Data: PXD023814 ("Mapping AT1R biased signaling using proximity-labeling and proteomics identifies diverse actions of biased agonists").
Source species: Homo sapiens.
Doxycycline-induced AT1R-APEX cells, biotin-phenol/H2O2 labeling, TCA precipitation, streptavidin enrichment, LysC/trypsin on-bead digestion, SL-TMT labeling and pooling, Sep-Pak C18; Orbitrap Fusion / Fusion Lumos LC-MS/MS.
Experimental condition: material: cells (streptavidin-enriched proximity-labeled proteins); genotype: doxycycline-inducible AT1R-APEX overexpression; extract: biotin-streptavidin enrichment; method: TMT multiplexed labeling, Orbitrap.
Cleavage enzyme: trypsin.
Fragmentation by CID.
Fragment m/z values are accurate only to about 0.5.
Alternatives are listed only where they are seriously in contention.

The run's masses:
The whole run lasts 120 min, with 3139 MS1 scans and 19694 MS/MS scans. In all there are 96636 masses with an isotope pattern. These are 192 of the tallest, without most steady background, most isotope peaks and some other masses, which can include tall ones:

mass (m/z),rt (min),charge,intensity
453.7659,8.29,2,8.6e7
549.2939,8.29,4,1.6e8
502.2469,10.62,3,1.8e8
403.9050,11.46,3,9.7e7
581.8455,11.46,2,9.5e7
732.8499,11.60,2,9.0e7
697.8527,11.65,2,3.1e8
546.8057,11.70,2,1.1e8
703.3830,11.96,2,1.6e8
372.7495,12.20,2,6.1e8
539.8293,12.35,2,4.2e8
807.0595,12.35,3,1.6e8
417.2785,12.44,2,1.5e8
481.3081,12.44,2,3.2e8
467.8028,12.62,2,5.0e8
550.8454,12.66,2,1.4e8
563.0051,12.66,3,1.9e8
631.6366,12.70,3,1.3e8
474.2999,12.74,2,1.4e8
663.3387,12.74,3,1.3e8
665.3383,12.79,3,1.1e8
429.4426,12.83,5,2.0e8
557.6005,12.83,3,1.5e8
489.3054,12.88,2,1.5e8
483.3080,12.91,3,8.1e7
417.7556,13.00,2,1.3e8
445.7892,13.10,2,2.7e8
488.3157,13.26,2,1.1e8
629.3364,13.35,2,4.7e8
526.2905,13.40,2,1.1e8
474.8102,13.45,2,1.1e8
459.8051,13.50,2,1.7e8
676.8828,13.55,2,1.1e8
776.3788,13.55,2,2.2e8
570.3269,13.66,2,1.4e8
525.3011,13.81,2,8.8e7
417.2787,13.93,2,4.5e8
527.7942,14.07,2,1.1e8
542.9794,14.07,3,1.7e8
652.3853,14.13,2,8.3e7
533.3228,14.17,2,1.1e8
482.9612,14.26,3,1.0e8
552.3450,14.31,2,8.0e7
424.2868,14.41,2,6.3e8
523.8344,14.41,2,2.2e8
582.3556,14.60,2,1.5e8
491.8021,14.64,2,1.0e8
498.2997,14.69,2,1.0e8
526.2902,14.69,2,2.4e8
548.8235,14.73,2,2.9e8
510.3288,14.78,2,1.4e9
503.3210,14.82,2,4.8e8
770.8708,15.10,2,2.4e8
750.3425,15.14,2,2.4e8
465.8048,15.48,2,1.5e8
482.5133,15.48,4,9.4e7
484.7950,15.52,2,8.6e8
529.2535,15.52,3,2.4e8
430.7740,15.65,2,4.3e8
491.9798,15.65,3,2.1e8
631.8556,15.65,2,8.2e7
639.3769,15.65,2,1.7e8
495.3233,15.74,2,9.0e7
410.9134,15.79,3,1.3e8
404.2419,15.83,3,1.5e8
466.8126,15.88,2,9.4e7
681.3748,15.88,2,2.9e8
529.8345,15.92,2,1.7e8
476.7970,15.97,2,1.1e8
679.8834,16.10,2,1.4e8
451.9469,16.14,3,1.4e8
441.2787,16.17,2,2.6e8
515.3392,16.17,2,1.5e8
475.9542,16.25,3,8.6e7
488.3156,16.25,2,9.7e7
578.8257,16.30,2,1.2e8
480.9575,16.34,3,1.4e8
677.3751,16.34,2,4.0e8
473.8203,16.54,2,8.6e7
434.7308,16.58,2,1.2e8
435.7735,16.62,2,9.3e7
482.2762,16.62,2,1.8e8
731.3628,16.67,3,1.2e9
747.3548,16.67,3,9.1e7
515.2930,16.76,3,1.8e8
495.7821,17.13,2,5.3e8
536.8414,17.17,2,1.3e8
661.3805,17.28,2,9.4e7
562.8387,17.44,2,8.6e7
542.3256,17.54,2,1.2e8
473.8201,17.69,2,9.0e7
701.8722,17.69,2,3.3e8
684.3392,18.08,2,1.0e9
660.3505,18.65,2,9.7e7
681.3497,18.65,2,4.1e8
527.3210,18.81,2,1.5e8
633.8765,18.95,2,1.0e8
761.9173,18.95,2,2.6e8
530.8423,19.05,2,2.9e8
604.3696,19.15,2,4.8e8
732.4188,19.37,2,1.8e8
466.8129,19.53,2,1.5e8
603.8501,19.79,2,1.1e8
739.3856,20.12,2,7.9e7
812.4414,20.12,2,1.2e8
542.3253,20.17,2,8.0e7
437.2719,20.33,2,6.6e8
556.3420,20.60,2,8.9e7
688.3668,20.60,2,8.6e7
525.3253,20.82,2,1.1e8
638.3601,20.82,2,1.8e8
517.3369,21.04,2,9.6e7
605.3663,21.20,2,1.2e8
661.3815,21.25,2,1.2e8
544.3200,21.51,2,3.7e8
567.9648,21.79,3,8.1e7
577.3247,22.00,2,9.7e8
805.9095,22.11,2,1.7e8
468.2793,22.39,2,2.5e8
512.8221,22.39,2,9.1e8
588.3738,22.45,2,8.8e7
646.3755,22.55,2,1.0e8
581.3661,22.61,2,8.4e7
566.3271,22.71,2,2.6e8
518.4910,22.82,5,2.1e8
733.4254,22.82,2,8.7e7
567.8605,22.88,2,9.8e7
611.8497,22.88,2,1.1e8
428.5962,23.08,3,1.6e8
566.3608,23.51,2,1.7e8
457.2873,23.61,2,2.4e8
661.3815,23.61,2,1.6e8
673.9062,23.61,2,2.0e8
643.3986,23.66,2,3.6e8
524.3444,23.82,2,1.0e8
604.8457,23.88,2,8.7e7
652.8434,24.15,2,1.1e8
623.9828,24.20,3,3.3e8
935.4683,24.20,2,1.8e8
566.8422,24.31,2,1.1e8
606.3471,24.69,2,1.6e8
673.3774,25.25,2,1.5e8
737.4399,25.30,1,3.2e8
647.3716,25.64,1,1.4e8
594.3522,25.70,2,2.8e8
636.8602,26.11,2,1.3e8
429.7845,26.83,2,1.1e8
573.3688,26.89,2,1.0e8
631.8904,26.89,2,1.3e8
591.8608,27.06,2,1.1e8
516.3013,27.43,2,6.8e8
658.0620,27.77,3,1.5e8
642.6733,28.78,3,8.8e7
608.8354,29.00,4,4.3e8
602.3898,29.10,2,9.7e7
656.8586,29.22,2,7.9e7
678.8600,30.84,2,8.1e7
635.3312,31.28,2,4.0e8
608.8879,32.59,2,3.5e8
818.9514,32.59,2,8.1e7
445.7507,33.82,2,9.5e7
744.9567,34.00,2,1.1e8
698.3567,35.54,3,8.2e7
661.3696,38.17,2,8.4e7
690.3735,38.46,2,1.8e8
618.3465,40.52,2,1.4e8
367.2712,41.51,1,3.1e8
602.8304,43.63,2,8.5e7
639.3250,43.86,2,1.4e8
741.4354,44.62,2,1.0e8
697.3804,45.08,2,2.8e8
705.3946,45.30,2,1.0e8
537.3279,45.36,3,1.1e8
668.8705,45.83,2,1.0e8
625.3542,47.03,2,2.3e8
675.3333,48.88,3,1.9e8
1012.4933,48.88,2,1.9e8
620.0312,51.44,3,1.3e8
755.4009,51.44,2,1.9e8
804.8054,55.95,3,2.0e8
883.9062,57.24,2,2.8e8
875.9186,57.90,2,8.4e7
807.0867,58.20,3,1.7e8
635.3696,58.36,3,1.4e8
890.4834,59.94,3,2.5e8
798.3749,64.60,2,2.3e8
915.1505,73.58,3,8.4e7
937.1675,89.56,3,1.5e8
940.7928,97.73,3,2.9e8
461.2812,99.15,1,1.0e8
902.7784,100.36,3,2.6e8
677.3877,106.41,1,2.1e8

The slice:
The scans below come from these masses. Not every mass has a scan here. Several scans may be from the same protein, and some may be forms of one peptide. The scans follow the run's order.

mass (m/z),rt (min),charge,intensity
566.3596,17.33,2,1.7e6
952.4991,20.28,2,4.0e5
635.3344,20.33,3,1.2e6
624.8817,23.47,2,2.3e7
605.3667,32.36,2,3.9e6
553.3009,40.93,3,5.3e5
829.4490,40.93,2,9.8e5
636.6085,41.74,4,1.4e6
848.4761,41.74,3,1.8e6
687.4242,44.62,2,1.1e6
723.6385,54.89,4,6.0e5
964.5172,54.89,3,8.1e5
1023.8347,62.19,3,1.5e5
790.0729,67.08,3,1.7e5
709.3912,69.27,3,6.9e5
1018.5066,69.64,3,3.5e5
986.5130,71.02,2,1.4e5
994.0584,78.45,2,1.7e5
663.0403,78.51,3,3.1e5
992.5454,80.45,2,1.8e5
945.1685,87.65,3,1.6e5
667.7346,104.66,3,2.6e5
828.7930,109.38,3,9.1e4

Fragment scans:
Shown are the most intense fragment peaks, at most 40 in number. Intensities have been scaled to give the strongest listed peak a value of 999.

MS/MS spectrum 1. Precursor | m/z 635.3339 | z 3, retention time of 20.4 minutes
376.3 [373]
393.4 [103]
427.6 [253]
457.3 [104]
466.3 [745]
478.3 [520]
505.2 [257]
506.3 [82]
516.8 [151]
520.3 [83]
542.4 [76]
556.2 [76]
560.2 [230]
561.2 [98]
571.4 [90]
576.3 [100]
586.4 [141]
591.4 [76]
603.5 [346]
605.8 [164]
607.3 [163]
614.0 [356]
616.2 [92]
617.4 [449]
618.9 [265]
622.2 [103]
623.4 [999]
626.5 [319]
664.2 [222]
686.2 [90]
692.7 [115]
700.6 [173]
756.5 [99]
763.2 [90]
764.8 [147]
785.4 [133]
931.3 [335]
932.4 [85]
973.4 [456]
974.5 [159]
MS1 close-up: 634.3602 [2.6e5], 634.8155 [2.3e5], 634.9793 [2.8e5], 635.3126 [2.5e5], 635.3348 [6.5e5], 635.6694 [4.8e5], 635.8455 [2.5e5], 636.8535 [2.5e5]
Suggested sequence: (+229.16)-TPEEVSTPAEEEK(+229.16) (near certain, 99%)
Peak assignments:
376.3 [373] [y1]
393.4 [103] [n/a]
427.6 [253] [n/a]
457.3 [104] [n/a]
466.3 [745] [y6²⁺]
478.3 [520] [b7-H2O²⁺]
505.2 [257] [y2]
506.3 [82] [y2 iso1]
516.8 [151] [y7²⁺]
520.3 [83] [n/a]
542.4 [76] [n/a]
556.2 [76] [n/a]
560.2 [230] [y8²⁺]
561.2 [98] [n/a]
571.4 [90] [b9²⁺]
576.3 [100] [n/a]
586.4 [141] [n/a]
591.4 [76] [n/a]
603.5 [346] [n/a]
605.8 [164] [n/a]
607.3 [163] [n/a]
614.0 [356] [n/a]
616.2 [92] [y3-H2O]
617.4 [449] [n/a]
618.9 [265] [n/a]
622.2 [103] [n/a]
623.4 [999] [n/a]
626.5 [319] [n/a]
664.2 [222] [n/a]
686.2 [90] [b4]
692.7 [115] [n/a]
700.6 [173] [b11²⁺]
756.5 [99] [n/a]
763.2 [90] [y4]
764.8 [147] [b12²⁺]
785.4 [133] [b5]
931.3 [335] [y6]
932.4 [85] [y6 iso1]
973.4 [456] [b7]
974.5 [159] [b7 iso1]

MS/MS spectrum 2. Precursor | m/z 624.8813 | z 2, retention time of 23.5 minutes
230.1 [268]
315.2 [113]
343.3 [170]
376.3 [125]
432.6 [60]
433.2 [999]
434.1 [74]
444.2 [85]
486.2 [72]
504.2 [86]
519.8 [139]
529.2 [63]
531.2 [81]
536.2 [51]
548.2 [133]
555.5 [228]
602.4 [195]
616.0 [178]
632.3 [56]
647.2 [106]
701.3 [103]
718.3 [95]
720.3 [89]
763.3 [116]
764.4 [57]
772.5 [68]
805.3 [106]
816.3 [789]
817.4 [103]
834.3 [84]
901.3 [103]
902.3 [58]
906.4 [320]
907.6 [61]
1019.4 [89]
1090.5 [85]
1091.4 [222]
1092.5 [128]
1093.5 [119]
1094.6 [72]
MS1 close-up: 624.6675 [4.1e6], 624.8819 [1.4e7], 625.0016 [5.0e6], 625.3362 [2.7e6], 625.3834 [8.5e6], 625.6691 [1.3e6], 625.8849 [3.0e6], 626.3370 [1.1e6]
Suggested sequence: (+229.16)-ITSAVDGK(+229.16) (near certain, 99%)
Peak assignments:
230.1 [268] [n/a]
315.2 [113] [a1 or y4-H2O²⁺]
343.3 [170] [b1]
376.3 [125] [y1]
432.6 [60] [n/a]
433.2 [999] [y2]
434.1 [74] [y2 iso1]
444.2 [85] [b2]
486.2 [72] [n/a]
504.2 [86] [n/a]
519.8 [139] [n/a]
529.2 [63] [n/a]
531.2 [81] [b3 or y3-NH3]
536.2 [51] [n/a]
548.2 [133] [y3]
555.5 [228] [n/a]
602.4 [195] [n/a]
616.0 [178] [precursor-H2O²⁺]
632.3 [56] [n/a]
647.2 [106] [y4]
701.3 [103] [b5 or y5-NH3]
718.3 [95] [y5]
720.3 [89] [n/a]
763.3 [116] [n/a]
764.4 [57] [n/a]
772.5 [68] [n/a]
805.3 [106] [y6]
816.3 [789] [b6]
817.4 [103] [b6 iso1]
834.3 [84] [n/a]
901.3 [103] [n/a]
902.3 [58] [n/a]
906.4 [320] [y7]
907.6 [61] [y7 iso1]
1019.4 [89] [n/a]
1090.5 [85] [n/a]
1091.4 [222] [n/a]
1092.5 [128] [n/a]
1093.5 [119] [n/a]
1094.6 [72] [n/a]

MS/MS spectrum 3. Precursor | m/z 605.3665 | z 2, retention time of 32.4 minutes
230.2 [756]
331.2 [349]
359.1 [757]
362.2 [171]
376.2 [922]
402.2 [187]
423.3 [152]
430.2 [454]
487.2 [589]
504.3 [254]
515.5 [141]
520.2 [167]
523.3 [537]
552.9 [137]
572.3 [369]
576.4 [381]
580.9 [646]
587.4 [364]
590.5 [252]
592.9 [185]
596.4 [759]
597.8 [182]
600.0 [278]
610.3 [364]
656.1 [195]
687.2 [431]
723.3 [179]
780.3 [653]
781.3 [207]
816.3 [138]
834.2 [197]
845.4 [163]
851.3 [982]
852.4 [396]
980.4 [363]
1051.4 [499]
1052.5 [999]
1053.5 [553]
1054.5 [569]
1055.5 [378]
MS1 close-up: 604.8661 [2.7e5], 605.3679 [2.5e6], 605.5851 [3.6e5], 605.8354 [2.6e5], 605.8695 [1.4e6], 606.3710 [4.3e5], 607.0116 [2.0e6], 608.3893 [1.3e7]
Suggested sequence: (+229.16)-EAGLSFK(+229.16) (near certain, 99%)
Peak assignments:
230.2 [756] [n/a]
331.2 [349] [a1]
359.1 [757] [b1]
362.2 [171] [y4²⁺]
376.2 [922] [y1]
402.2 [187] [a2]
423.3 [152] [n/a]
430.2 [454] [b2]
487.2 [589] [b3]
504.3 [254] [n/a]
515.5 [141] [n/a]
520.2 [167] [n/a]
523.3 [537] [y2]
552.9 [137] [n/a]
572.3 [369] [n/a]
576.4 [381] [n/a]
580.9 [646] [n/a]
587.4 [364] [n/a]
590.5 [252] [n/a]
592.9 [185] [n/a]
596.4 [759] [precursor-H2O²⁺]
597.8 [182] [n/a]
600.0 [278] [n/a]
610.3 [364] [y3]
656.1 [195] [n/a]
687.2 [431] [b5]
723.3 [179] [y4]
780.3 [653] [y5]
781.3 [207] [y5 iso1]
816.3 [138] [b6-H2O]
834.2 [197] [b6]
845.4 [163] [n/a]
851.3 [982] [y6]
852.4 [396] [y6 iso1]
980.4 [363] [n/a]
1051.4 [499] [n/a]
1052.5 [999] [n/a]
1053.5 [553] [n/a]
1054.5 [569] [n/a]
1055.5 [378] [n/a]

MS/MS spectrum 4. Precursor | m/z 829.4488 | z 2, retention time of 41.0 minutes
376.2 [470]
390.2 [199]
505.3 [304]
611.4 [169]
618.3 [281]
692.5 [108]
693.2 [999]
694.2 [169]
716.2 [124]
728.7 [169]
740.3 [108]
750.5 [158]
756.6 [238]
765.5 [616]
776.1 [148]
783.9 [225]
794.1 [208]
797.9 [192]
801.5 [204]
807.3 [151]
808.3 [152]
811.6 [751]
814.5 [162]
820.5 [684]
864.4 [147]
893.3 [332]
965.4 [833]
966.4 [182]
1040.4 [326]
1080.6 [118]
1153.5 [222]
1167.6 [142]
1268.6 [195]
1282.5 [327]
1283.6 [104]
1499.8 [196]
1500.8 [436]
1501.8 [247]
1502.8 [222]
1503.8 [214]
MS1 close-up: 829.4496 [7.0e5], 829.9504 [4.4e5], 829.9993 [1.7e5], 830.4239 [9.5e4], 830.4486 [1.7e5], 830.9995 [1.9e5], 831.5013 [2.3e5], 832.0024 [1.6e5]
Suggested sequence: (+229.16)-C(+57.02)TSDTVFLEK(+229.16) (near certain, 99%)
Peak assignments:
376.2 [470] [y1]
390.2 [199] [b1]
505.3 [304] [y2]
611.4 [169] [n/a]
618.3 [281] [y3]
692.5 [108] [n/a]
693.2 [999] [b4]
694.2 [169] [b4 iso1]
716.2 [124] [n/a]
728.7 [169] [n/a]
740.3 [108] [n/a]
750.5 [158] [n/a]
756.6 [238] [n/a]
765.5 [616] [y4]
776.1 [148] [n/a]
783.9 [225] [n/a]
794.1 [208] [b5]
797.9 [192] [n/a]
801.5 [204] [n/a]
807.3 [151] [n/a]
808.3 [152] [n/a]
811.6 [751] [n/a]
814.5 [162] [n/a]
820.5 [684] [precursor-H2O²⁺]
864.4 [147] [y5]
893.3 [332] [b6]
965.4 [833] [y6]
966.4 [182] [y6 iso1]
1040.4 [326] [b7]
1080.6 [118] [y7]
1153.5 [222] [b8]
1167.6 [142] [y8]
1268.6 [195] [y9]
1282.5 [327] [b9]
1283.6 [104] [b9 iso1]
1499.8 [196] [n/a]
1500.8 [436] [n/a]
1501.8 [247] [n/a]
1502.8 [222] [n/a]
1503.8 [214] [n/a]

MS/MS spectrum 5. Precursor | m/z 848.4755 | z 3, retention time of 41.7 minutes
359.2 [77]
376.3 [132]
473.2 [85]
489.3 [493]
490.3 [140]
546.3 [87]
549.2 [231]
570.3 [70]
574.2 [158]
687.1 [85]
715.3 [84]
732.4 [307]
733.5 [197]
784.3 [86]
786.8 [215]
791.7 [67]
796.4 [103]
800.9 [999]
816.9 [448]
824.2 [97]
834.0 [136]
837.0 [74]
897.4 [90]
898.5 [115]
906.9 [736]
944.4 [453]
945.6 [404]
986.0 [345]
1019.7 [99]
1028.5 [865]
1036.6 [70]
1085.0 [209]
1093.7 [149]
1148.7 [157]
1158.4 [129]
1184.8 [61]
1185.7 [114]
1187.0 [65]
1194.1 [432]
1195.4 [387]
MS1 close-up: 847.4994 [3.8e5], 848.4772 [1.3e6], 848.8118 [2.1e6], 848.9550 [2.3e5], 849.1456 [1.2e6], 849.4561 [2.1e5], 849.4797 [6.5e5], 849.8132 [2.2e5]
Suggested sequence: (+229.16)-ENTPLLNC(+57.02)AK(+229.16)PDQDIK(+229.16) (near certain, 99%)
Peak assignments:
359.2 [77] [n/a]
376.3 [132] [y1]
473.2 [85] [b2]
489.3 [493] [y2]
490.3 [140] [y2 iso1]
546.3 [87] [a3]
549.2 [231] [n/a]
570.3 [70] [n/a]
574.2 [158] [b3]
687.1 [85] [y8²⁺]
715.3 [84] [y4-NH3]
732.4 [307] [y4]
733.5 [197] [n/a]
784.3 [86] [b5]
786.8 [215] [n/a]
791.7 [67] [n/a]
796.4 [103] [n/a]
800.9 [999] [b10²⁺]
816.9 [448] [n/a]
824.2 [97] [y10²⁺]
834.0 [136] [n/a]
837.0 [74] [n/a]
897.4 [90] [b6]
898.5 [115] [n/a]
906.9 [736] [b12²⁺]
944.4 [453] [y6]
945.6 [404] [n/a]
986.0 [345] [y13²⁺]
1019.7 [99] [n/a]
1028.5 [865] [b14²⁺]
1036.6 [70] [y14²⁺]
1085.0 [209] [n/a]
1093.7 [149] [n/a]
1148.7 [157] [n/a]
1158.4 [129] [n/a]
1184.8 [61] [n/a]
1185.7 [114] [n/a]
1187.0 [65] [n/a]
1194.1 [432] [n/a]
1195.4 [387] [n/a]

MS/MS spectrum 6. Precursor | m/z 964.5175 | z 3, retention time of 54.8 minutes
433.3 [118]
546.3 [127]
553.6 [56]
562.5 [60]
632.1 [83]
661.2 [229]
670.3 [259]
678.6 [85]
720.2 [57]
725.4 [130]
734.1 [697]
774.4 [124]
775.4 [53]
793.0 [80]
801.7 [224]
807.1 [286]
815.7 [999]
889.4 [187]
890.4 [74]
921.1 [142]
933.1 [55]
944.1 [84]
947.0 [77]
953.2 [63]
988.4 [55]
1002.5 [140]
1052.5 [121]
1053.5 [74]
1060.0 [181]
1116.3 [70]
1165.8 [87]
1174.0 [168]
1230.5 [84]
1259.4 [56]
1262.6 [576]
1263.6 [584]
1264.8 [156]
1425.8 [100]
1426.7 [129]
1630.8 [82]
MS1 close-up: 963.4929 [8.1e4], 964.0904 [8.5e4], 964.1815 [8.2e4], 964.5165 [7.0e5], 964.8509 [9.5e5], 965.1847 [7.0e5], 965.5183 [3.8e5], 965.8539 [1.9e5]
Suggested sequence: (+229.16)-AQQIHSQTSQQYPLYDLDLGK(+229.16) (near certain, 99%)
Peak assignments:
433.3 [118] [y2]
546.3 [127] [y3]
553.6 [56] [n/a]
562.5 [60] [b8²⁺]
632.1 [83] [y9²⁺]
661.2 [229] [y4]
670.3 [259] [b4]
678.6 [85] [n/a]
720.2 [57] [n/a]
725.4 [130] [b11-NH3²⁺ or b11-H2O²⁺]
734.1 [697] [b11²⁺]
774.4 [124] [y5]
775.4 [53] [y5 iso1]
793.0 [80] [n/a]
801.7 [224] [n/a]
807.1 [286] [n/a]
815.7 [999] [b12²⁺]
889.4 [187] [y6]
890.4 [74] [y6 iso1]
921.1 [142] [n/a]
933.1 [55] [n/a]
944.1 [84] [n/a]
947.0 [77] [n/a]
953.2 [63] [n/a]
988.4 [55] [n/a]
1002.5 [140] [b15²⁺]
1052.5 [121] [y7]
1053.5 [74] [y7 iso1]
1060.0 [181] [b16²⁺]
1116.3 [70] [b17²⁺]
1165.8 [87] [y8]
1174.0 [168] [b18²⁺]
1230.5 [84] [b19²⁺]
1259.4 [56] [n/a]
1262.6 [576] [y9]
1263.6 [584] [n/a]
1264.8 [156] [n/a]
1425.8 [100] [y10]
1426.7 [129] [n/a]
1630.8 [82] [n/a]

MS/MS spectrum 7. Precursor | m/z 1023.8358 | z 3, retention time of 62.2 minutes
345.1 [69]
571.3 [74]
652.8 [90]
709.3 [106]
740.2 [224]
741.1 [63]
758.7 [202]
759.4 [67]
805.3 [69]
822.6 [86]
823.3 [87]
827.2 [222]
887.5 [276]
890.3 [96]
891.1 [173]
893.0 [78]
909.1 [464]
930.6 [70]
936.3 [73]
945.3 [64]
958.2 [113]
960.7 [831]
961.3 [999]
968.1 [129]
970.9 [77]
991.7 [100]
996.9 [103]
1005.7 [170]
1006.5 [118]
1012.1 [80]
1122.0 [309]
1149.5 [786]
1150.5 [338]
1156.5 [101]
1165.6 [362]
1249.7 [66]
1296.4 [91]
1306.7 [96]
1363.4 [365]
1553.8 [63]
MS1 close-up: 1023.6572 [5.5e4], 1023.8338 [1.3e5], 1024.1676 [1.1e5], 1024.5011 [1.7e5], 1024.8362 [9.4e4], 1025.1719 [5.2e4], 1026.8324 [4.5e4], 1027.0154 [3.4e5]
Suggested sequence: (+229.16)-VSGDYGHPVYIVQEM(+15.99)PPQSPANIYY (near certain, 99%)
Peak assignments:
345.1 [69] [y2]
571.3 [74] [b9²⁺]
652.8 [90] [b10²⁺]
709.3 [106] [b11²⁺]
740.2 [224] [y6]
741.1 [63] [y6 iso1]
758.7 [202] [b12²⁺]
759.4 [67] [n/a]
805.3 [69] [n/a]
822.6 [86] [n/a]
823.3 [87] [b13²⁺]
827.2 [222] [y7]
887.5 [276] [b14²⁺]
890.3 [96] [n/a]
891.1 [173] [n/a]
893.0 [78] [n/a]
909.1 [464] [n/a]
930.6 [70] [n/a]
936.3 [73] [n/a]
945.3 [64] [b7]
958.2 [113] [n/a]
960.7 [831] [n/a]
961.3 [999] [b15²⁺]
968.1 [129] [n/a]
970.9 [77] [n/a]
991.7 [100] [n/a]
996.9 [103] [n/a]
1005.7 [170] [n/a]
1006.5 [118] [n/a]
1012.1 [80] [n/a]
1122.0 [309] [b18²⁺]
1149.5 [786] [y10]
1150.5 [338] [y10 iso1]
1156.5 [101] [b19-H2O²⁺]
1165.6 [362] [b19²⁺]
1249.7 [66] [b21²⁺]
1296.4 [91] [y11]
1306.7 [96] [b22²⁺]
1363.4 [365] [b23²⁺]
1553.8 [63] [y13]

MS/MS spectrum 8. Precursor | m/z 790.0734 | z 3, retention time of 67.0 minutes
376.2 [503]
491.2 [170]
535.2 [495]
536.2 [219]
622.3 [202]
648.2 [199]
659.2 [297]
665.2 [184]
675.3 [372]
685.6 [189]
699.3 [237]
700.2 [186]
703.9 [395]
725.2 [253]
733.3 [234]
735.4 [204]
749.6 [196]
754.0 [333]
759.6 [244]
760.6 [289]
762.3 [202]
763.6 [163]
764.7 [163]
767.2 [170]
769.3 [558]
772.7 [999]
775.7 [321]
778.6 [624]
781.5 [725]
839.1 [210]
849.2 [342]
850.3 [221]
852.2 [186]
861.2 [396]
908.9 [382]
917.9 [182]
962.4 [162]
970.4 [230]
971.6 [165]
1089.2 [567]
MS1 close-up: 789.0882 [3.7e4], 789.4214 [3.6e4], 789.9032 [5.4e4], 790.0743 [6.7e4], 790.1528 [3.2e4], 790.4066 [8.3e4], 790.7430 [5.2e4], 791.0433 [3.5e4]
Suggested sequence: (+229.16)-LENIN(+0.98)GVTDGYLNSLC(+57.02)TVR (likely, 70%) or (+229.16)-LEN(+0.98)INGVTDGYLNSLC(+57.02)TVR (long shot, 10%) or another sequence or form (long shot, 20%)
The doubt is over which residue is modified.
Peak assignments under the best match:
376.2 [503] [n/a]
491.2 [170] [n/a]
535.2 [495] [y4]
536.2 [219] [y4 iso1]
622.3 [202] [b10²⁺]
648.2 [199] [y5]
659.2 [297] [n/a]
665.2 [184] [n/a]
675.3 [372] [n/a]
685.6 [189] [n/a]
699.3 [237] [b4]
700.2 [186] [n/a]
703.9 [395] [b11²⁺]
725.2 [253] [n/a]
733.3 [234] [n/a]
735.4 [204] [y6]
749.6 [196] [y13²⁺]
754.0 [333] [n/a]
759.6 [244] [n/a]
760.6 [289] [b12²⁺]
762.3 [202] [n/a]
763.6 [163] [n/a]
764.7 [163] [n/a]
767.2 [170] [n/a]
769.3 [558] [n/a]
772.7 [999] [n/a]
775.7 [321] [n/a]
778.6 [624] [n/a]
781.5 [725] [n/a]
839.1 [210] [n/a]
849.2 [342] [y7]
850.3 [221] [y7 iso1]
852.2 [186] [n/a]
861.2 [396] [b14²⁺]
908.9 [382] [n/a]
917.9 [182] [b15²⁺]
962.4 [162] [y8]
970.4 [230] [b7]
971.6 [165] [b7 iso1]
1089.2 [567] [n/a]

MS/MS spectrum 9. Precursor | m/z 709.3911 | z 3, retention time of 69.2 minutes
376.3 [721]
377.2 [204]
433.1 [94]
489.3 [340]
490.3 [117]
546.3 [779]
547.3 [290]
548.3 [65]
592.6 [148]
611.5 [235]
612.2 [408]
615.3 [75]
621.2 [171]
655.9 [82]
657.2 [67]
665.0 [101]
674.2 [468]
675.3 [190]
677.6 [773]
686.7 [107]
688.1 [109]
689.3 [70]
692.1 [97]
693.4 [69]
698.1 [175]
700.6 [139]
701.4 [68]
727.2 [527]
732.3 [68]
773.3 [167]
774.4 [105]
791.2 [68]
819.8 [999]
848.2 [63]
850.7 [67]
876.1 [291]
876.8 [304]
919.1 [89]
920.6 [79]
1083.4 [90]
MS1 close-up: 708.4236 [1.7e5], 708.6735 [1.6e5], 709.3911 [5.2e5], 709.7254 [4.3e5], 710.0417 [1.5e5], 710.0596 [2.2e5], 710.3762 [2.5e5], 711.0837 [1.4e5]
Suggested sequence: (+229.16)-ESC(+57.02)LEAYTGIVQGLK(+229.16) (near certain, 99%)
Peak assignments:
376.3 [721] [y1]
377.2 [204] [y1 iso1]
433.1 [94] [n/a]
489.3 [340] [y2]
490.3 [117] [y2 iso1]
546.3 [779] [y3]
547.3 [290] [y3 iso1]
548.3 [65] [n/a]
592.6 [148] [b8²⁺]
611.5 [235] [n/a]
612.2 [408] [n/a]
615.3 [75] [n/a]
621.2 [171] [b9²⁺]
655.9 [82] [n/a]
657.2 [67] [n/a]
665.0 [101] [n/a]
674.2 [468] [n/a]
675.3 [190] [n/a]
677.6 [773] [b10²⁺]
686.7 [107] [n/a]
688.1 [109] [n/a]
689.3 [70] [n/a]
692.1 [97] [n/a]
693.4 [69] [n/a]
698.1 [175] [n/a]
700.6 [139] [n/a]
701.4 [68] [b4-H2O]
727.2 [527] [b11²⁺]
732.3 [68] [n/a]
773.3 [167] [y5]
774.4 [105] [y5 iso1]
791.2 [68] [n/a]
819.8 [999] [b13²⁺]
848.2 [63] [n/a]
850.7 [67] [n/a]
876.1 [291] [b14²⁺]
876.8 [304] [n/a]
919.1 [89] [n/a]
920.6 [79] [n/a]
1083.4 [90] [n/a]

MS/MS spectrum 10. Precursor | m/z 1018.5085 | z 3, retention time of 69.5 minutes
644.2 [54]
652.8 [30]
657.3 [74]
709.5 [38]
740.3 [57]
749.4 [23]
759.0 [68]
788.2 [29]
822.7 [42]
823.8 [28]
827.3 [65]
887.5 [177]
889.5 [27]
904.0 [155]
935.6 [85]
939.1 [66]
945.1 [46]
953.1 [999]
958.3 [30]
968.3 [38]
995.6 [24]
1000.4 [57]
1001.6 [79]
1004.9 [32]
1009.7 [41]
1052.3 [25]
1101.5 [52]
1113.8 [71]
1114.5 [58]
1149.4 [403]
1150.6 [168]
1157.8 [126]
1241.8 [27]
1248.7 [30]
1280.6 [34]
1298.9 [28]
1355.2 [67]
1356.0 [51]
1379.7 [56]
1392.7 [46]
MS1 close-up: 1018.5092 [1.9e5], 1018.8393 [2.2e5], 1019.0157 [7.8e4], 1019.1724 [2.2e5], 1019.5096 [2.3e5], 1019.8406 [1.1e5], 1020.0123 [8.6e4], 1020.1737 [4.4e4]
Compared with scan 7, this peptide measures about 15.98 Da lighter. Shared peaks include that scan's b10²⁺, b12²⁺, b14²⁺, y6, y7 and y10. Moved by the same mass, divided by the ion's charge: scan 7's b15²⁺ to 953.1, b19²⁺ to 1157.8, b21²⁺ to 1241.8, b23²⁺ to 1355.2, y11 to 1280.6.
Suggested sequence: (+229.16)-VSGDYGHPVYIVQEMPPQSPANIYY (very likely, 90%)
Peak assignments:
644.2 [54] [n/a]
652.8 [30] [b10²⁺]
657.3 [74] [n/a]
709.5 [38] [n/a]
740.3 [57] [y6]
749.4 [23] [n/a]
759.0 [68] [b12²⁺]
788.2 [29] [n/a]
822.7 [42] [n/a]
823.8 [28] [n/a]
827.3 [65] [y7]
887.5 [177] [b14²⁺]
889.5 [27] [n/a]
904.0 [155] [n/a]
935.6 [85] [n/a]
939.1 [66] [n/a]
945.1 [46] [n/a]
953.1 [999] [b15²⁺]
958.3 [30] [n/a]
968.3 [38] [n/a]
995.6 [24] [n/a]
1000.4 [57] [n/a]
1001.6 [79] [b16²⁺]
1004.9 [32] [n/a]
1009.7 [41] [n/a]
1052.3 [25] [y9]
1101.5 [52] [n/a]
1113.8 [71] [n/a]
1114.5 [58] [n/a]
1149.4 [403] [y10]
1150.6 [168] [y10 iso1]
1157.8 [126] [b19²⁺]
1241.8 [27] [b21²⁺]
1248.7 [30] [n/a]
1280.6 [34] [y11]
1298.9 [28] [n/a]
1355.2 [67] [b23²⁺]
1356.0 [51] [n/a]
1379.7 [56] [n/a]
1392.7 [46] [n/a]

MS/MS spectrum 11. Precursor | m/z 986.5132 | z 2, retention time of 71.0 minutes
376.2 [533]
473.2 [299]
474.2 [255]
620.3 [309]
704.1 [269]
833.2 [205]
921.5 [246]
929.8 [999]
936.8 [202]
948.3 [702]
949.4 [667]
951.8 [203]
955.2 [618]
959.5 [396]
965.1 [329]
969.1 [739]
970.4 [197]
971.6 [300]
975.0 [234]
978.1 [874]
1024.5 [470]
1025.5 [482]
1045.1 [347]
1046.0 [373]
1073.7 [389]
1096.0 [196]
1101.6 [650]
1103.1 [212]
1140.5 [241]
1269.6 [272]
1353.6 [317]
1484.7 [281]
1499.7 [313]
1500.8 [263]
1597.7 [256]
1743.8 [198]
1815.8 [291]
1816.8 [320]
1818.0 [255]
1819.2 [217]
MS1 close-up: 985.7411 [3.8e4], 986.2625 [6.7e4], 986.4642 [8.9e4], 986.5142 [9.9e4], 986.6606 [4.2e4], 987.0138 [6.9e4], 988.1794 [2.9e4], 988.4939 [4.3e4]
Suggested sequence: (+229.16)-PFTEEDFQEMIK(+229.16) (near certain, 99%)
Peak assignments:
376.2 [533] [y1]
473.2 [299] [n/a]
474.2 [255] [b2]
620.3 [309] [y3]
704.1 [269] [n/a]
833.2 [205] [b5]
921.5 [246] [n/a]
929.8 [999] [n/a]
936.8 [202] [n/a]
948.3 [702] [b6]
949.4 [667] [n/a]
951.8 [203] [n/a]
955.2 [618] [n/a]
959.5 [396] [n/a]
965.1 [329] [n/a]
969.1 [739] [n/a]
970.4 [197] [n/a]
971.6 [300] [n/a]
975.0 [234] [n/a]
978.1 [874] [n/a]
1024.5 [470] [y6]
1025.5 [482] [n/a]
1045.1 [347] [n/a]
1046.0 [373] [n/a]
1073.7 [389] [n/a]
1096.0 [196] [n/a]
1101.6 [650] [n/a]
1103.1 [212] [n/a]
1140.5 [241] [n/a]
1269.6 [272] [n/a]
1353.6 [317] [n/a]
1484.7 [281] [n/a]
1499.7 [313] [n/a]
1500.8 [263] [n/a]
1597.7 [256] [n/a]
1743.8 [198] [n/a]
1815.8 [291] [n/a]
1816.8 [320] [n/a]
1818.0 [255] [n/a]
1819.2 [217] [n/a]

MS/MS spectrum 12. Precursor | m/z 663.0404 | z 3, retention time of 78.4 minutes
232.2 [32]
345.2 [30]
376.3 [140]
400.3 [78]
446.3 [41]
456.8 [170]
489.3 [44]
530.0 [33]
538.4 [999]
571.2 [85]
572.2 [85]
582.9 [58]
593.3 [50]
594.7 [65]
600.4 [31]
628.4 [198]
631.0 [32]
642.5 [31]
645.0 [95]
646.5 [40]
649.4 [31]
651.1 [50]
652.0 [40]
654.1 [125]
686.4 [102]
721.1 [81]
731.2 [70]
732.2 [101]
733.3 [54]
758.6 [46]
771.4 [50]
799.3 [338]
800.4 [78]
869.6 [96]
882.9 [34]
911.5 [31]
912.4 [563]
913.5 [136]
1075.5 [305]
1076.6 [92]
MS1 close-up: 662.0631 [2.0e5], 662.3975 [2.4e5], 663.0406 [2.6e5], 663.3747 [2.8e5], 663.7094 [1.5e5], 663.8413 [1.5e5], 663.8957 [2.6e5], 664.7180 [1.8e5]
Suggested sequence: (+229.16)-LEDVLIPEQQFTLGR (near certain, 99%)
Peak assignments:
232.2 [32] [y2]
345.2 [30] [y3]
376.3 [140] [n/a]
400.3 [78] [n/a]
446.3 [41] [y4]
456.8 [170] [b6²⁺]
489.3 [44] [n/a]
530.0 [33] [n/a]
538.4 [999] [y9²⁺]
571.2 [85] [n/a]
572.2 [85] [n/a]
582.9 [58] [n/a]
593.3 [50] [y5]
594.7 [65] [y10²⁺]
600.4 [31] [n/a]
628.4 [198] [n/a]
631.0 [32] [n/a]
642.5 [31] [n/a]
645.0 [95] [n/a]
646.5 [40] [n/a]
649.4 [31] [n/a]
651.1 [50] [n/a]
652.0 [40] [n/a]
654.1 [125] [n/a]
686.4 [102] [b4]
721.1 [81] [n/a]
731.2 [70] [n/a]
732.2 [101] [n/a]
733.3 [54] [n/a]
758.6 [46] [y13²⁺]
771.4 [50] [n/a]
799.3 [338] [b5]
800.4 [78] [b5 iso1]
869.6 [96] [b13-H2O²⁺]
882.9 [34] [n/a]
911.5 [31] [n/a]
912.4 [563] [b6]
913.5 [136] [b6 iso1]
1075.5 [305] [y9]
1076.6 [92] [y9 iso1]

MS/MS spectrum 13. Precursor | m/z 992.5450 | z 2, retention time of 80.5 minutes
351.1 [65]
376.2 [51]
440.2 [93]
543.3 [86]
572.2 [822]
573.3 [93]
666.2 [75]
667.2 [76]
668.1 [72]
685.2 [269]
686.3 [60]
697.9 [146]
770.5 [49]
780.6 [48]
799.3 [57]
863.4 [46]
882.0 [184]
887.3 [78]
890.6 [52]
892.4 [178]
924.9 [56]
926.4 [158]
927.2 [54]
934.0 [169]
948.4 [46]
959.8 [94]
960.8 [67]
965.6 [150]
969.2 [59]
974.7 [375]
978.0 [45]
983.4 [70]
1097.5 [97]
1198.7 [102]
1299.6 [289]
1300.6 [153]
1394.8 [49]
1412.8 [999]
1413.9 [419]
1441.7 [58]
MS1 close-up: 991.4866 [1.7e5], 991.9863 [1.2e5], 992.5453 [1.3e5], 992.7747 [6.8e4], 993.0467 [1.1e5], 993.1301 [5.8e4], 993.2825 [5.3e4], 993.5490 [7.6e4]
Suggested sequence: (+229.16)-LSLPDNDLTTLPASIAN (very likely, 90%)
Peak assignments:
351.1 [65] [n/a]
376.2 [51] [n/a]
440.2 [93] [n/a]
543.3 [86] [b3]
572.2 [822] [y6]
573.3 [93] [y6 iso1]
666.2 [75] [n/a]
667.2 [76] [n/a]
668.1 [72] [n/a]
685.2 [269] [y7]
686.3 [60] [y7 iso1]
697.9 [146] [n/a]
770.5 [49] [n/a]
780.6 [48] [n/a]
799.3 [57] [n/a]
863.4 [46] [n/a]
882.0 [184] [n/a]
887.3 [78] [y9]
890.6 [52] [n/a]
892.4 [178] [n/a]
924.9 [56] [n/a]
926.4 [158] [n/a]
927.2 [54] [n/a]
934.0 [169] [n/a]
948.4 [46] [n/a]
959.8 [94] [n/a]
960.8 [67] [n/a]
965.6 [150] [n/a]
969.2 [59] [n/a]
974.7 [375] [n/a]
978.0 [45] [n/a]
983.4 [70] [n/a]
1097.5 [97] [b8]
1198.7 [102] [b9]
1299.6 [289] [b10]
1300.6 [153] [b10 iso1]
1394.8 [49] [b11-H2O]
1412.8 [999] [b11]
1413.9 [419] [b11 iso1]
1441.7 [58] [y14]

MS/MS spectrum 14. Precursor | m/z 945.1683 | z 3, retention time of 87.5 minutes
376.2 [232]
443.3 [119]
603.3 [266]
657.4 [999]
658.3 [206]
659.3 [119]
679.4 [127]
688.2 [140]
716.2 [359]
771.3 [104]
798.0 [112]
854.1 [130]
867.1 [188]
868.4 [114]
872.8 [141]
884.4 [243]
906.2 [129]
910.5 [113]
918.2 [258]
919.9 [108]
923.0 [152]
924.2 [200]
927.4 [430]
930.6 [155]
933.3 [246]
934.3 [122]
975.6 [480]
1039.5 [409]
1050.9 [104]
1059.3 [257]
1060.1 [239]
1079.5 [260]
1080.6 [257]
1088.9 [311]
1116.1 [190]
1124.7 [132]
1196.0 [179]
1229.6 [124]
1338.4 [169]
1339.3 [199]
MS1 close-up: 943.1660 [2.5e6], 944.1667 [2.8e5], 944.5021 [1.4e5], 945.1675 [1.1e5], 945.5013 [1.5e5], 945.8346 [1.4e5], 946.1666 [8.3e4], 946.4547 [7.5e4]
Suggested sequence: (+229.16)-NVC(+57.02)LPPEMEVALTEDQVPALK(+229.16) + a sodium ion in place of a proton (+21.982 Da) (site open) (toss-up, 40%) or another sequence or form (toss-up, 60%)
Peak assignments:
376.2 [232] [y1]
443.3 [119] [b2]
603.3 [266] [b3]
657.4 [999] [y4]
658.3 [206] [y4 iso1]
659.3 [119] [n/a]
679.4 [127] [n/a]
688.2 [140] [n/a]
716.2 [359] [b4]
771.3 [104] [n/a]
798.0 [112] [n/a]
854.1 [130] [n/a]
867.1 [188] [n/a]
868.4 [114] [n/a]
872.8 [141] [n/a]
884.4 [243] [y6]
906.2 [129] [n/a]
910.5 [113] [b6]
918.2 [258] [n/a]
919.9 [108] [n/a]
923.0 [152] [n/a]
924.2 [200] [n/a]
927.4 [430] [n/a]
930.6 [155] [n/a]
933.3 [246] [n/a]
934.3 [122] [n/a]
975.6 [480] [b15²⁺]
1039.5 [409] [b7 or b16²⁺]
1050.9 [104] [n/a]
1059.3 [257] [n/a]
1060.1 [239] [n/a]
1079.5 [260] [n/a]
1080.6 [257] [n/a]
1088.9 [311] [b17²⁺]
1116.1 [190] [y18²⁺]
1124.7 [132] [n/a]
1196.0 [179] [y19²⁺]
1229.6 [124] [b20²⁺]
1338.4 [169] [n/a]
1339.3 [199] [n/a]

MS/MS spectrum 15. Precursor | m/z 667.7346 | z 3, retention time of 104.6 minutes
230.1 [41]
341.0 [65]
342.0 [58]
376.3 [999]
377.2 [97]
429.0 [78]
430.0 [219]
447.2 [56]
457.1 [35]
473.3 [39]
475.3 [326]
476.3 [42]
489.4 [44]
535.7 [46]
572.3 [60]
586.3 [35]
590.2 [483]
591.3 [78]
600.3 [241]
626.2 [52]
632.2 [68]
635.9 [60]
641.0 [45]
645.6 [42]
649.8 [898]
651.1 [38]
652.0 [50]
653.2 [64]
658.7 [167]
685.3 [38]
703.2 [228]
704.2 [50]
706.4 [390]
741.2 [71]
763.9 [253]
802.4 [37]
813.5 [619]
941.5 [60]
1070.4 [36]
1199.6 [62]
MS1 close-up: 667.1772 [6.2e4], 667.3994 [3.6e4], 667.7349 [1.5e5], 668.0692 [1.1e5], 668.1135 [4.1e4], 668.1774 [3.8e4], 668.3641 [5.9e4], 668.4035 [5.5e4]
Suggested sequence: (+229.16)-ILGLDSLEEVLDVK(+229.16) (near certain, 99%)
Peak assignments:
230.1 [41] [n/a]
341.0 [65] [n/a]
342.0 [58] [n/a]
376.3 [999] [y1]
377.2 [97] [y1 iso1]
429.0 [78] [n/a]
430.0 [219] [n/a]
447.2 [56] [n/a]
457.1 [35] [n/a]
473.3 [39] [n/a]
475.3 [326] [y2]
476.3 [42] [y2 iso1]
489.4 [44] [n/a]
535.7 [46] [b8²⁺]
572.3 [60] [y3-H2O]
586.3 [35] [n/a]
590.2 [483] [y3]
591.3 [78] [n/a]
600.3 [241] [b9²⁺]
626.2 [52] [b4]
632.2 [68] [n/a]
635.9 [60] [n/a]
641.0 [45] [n/a]
645.6 [42] [n/a]
649.8 [898] [b10²⁺]
651.1 [38] [n/a]
652.0 [50] [n/a]
653.2 [64] [n/a]
658.7 [167] [n/a]
685.3 [38] [y4-H2O]
703.2 [228] [y4]
704.2 [50] [y4 iso1]
706.4 [390] [b11²⁺]
741.2 [71] [b5]
763.9 [253] [b12²⁺]
802.4 [37] [y5]
813.5 [619] [b13²⁺]
941.5 [60] [b7]
1070.4 [36] [b8]
1199.6 [62] [b9]

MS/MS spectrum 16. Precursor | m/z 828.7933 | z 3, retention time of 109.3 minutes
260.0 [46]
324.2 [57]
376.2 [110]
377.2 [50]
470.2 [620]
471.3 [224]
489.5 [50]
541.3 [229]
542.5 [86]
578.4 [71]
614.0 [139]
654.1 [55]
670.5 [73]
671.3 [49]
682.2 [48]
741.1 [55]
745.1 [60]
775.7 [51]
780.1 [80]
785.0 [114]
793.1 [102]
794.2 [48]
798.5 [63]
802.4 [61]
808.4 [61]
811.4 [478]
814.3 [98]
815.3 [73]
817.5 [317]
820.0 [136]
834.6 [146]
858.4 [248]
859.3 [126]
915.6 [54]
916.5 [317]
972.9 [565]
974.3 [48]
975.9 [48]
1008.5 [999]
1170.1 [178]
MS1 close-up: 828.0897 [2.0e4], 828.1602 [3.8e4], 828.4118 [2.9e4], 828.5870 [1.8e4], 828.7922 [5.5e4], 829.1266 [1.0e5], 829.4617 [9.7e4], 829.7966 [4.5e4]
Suggested sequence: (+229.16)-IC(+57.02)ELLPEAAINDVYLAPLLQ (very likely, 90%)
Peak assignments:
260.0 [46] [y2]
324.2 [57] [n/a]
376.2 [110] [n/a]
377.2 [50] [n/a]
470.2 [620] [y4]
471.3 [224] [y4 iso1]
489.5 [50] [n/a]
541.3 [229] [y5]
542.5 [86] [y5 iso1]
578.4 [71] [n/a]
614.0 [139] [b9²⁺]
654.1 [55] [n/a]
670.5 [73] [b10²⁺]
671.3 [49] [n/a]
682.2 [48] [n/a]
741.1 [55] [n/a]
745.1 [60] [n/a]
775.7 [51] [n/a]
780.1 [80] [n/a]
785.0 [114] [b12²⁺]
793.1 [102] [n/a]
794.2 [48] [n/a]
798.5 [63] [n/a]
802.4 [61] [n/a]
808.4 [61] [n/a]
811.4 [478] [n/a]
814.3 [98] [n/a]
815.3 [73] [n/a]
817.5 [317] [y7]
820.0 [136] [n/a]
834.6 [146] [b13²⁺]
858.4 [248] [b5]
859.3 [126] [b5 iso1]
915.6 [54] [n/a]
916.5 [317] [y8]
972.9 [565] [b15²⁺]
974.3 [48] [n/a]
975.9 [48] [n/a]
1008.5 [999] [b16²⁺]
1170.1 [178] [b19²⁺]

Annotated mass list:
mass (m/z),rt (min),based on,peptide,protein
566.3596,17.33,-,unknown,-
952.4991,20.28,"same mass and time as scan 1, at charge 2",(+229.16)-TPEEVSTPAEEEK(+229.16),ANK2
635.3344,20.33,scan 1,(+229.16)-TPEEVSTPAEEEK(+229.16),ANK2
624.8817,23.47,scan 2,(+229.16)-ITSAVDGK(+229.16),ERBIN
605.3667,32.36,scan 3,(+229.16)-EAGLSFK(+229.16),MPP7
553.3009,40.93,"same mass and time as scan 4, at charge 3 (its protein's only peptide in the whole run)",(+229.16)-C(+57.02)TSDTVFLEK(+229.16),KDF1 (or a close relative) (rests on one peptide)
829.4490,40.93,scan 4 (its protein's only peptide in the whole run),(+229.16)-C(+57.02)TSDTVFLEK(+229.16),KDF1 (or a close relative) (rests on one peptide)
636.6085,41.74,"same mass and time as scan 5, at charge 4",(+229.16)-ENTPLLNC(+57.02)AK(+229.16)PDQDIK(+229.16),EFNB2
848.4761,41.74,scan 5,(+229.16)-ENTPLLNC(+57.02)AK(+229.16)PDQDIK(+229.16),EFNB2
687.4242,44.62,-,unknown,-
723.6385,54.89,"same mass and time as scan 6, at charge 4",(+229.16)-AQQIHSQTSQQYPLYDLDLGK(+229.16),DSP
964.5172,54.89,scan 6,(+229.16)-AQQIHSQTSQQYPLYDLDLGK(+229.16),DSP
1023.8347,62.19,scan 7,(+229.16)-VSGDYGHPVYIVQEM(+15.99)PPQSPANIYY,EFNB2 (or a close relative)
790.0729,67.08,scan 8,(+229.16)-LENIN(+0.98)GVTDGYLNSLC(+57.02)TVR (uncertain),"DSP, if the peptide is right"
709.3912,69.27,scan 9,(+229.16)-ESC(+57.02)LEAYTGIVQGLK(+229.16),KPNB1
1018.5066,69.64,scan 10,(+229.16)-VSGDYGHPVYIVQEMPPQSPANIYY,EFNB2 (or a close relative)
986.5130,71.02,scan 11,(+229.16)-PFTEEDFQEMIK(+229.16),MPP7
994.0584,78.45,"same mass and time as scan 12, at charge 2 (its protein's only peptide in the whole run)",(+229.16)-LEDVLIPEQQFTLGR,TYRO3 (rests on one peptide)
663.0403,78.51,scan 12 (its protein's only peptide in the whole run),(+229.16)-LEDVLIPEQQFTLGR,TYRO3 (rests on one peptide)
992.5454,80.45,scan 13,(+229.16)-LSLPDNDLTTLPASIAN,ERBIN
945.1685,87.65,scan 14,(+229.16)-NVC(+57.02)LPPEMEVALTEDQVPALK(+229.16) with a sodium ion in place of a proton (+21.982 Da) (unlocalised) (only a guess),"MAP4, if the peptide is right"
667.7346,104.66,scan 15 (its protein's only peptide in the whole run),(+229.16)-ILGLDSLEEVLDVK(+229.16),DEPDC1B (rests on one peptide)
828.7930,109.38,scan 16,(+229.16)-IC(+57.02)ELLPEAAINDVYLAPLLQ,KPNB1

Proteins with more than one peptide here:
- Scans 2 and 13: 2 peptides of Erbin (ERBIN, Q96RT1). These scans cover residues 74-90 and 901-908 of its 1412 residues.
- Scans 3 and 11: 2 peptides of MAGUK p55 subfamily member 7 (MPP7, Q5T2T1). These scans cover residues 251-257 and 515-526 of its 576 residues.
- Scans 5, 7 and 10: 2 peptides of Ephrin-B2 (EFNB2, P52799). These scans cover residues 94-109 and 307-331 of its 333 residues. 1 of the peptides could also come from a close relative.
- Scans 9 and 16: 2 peptides of Importin subunit beta-1 (KPNB1, Q14974). These scans cover residues 435-454 and 763-777 of its 876 residues.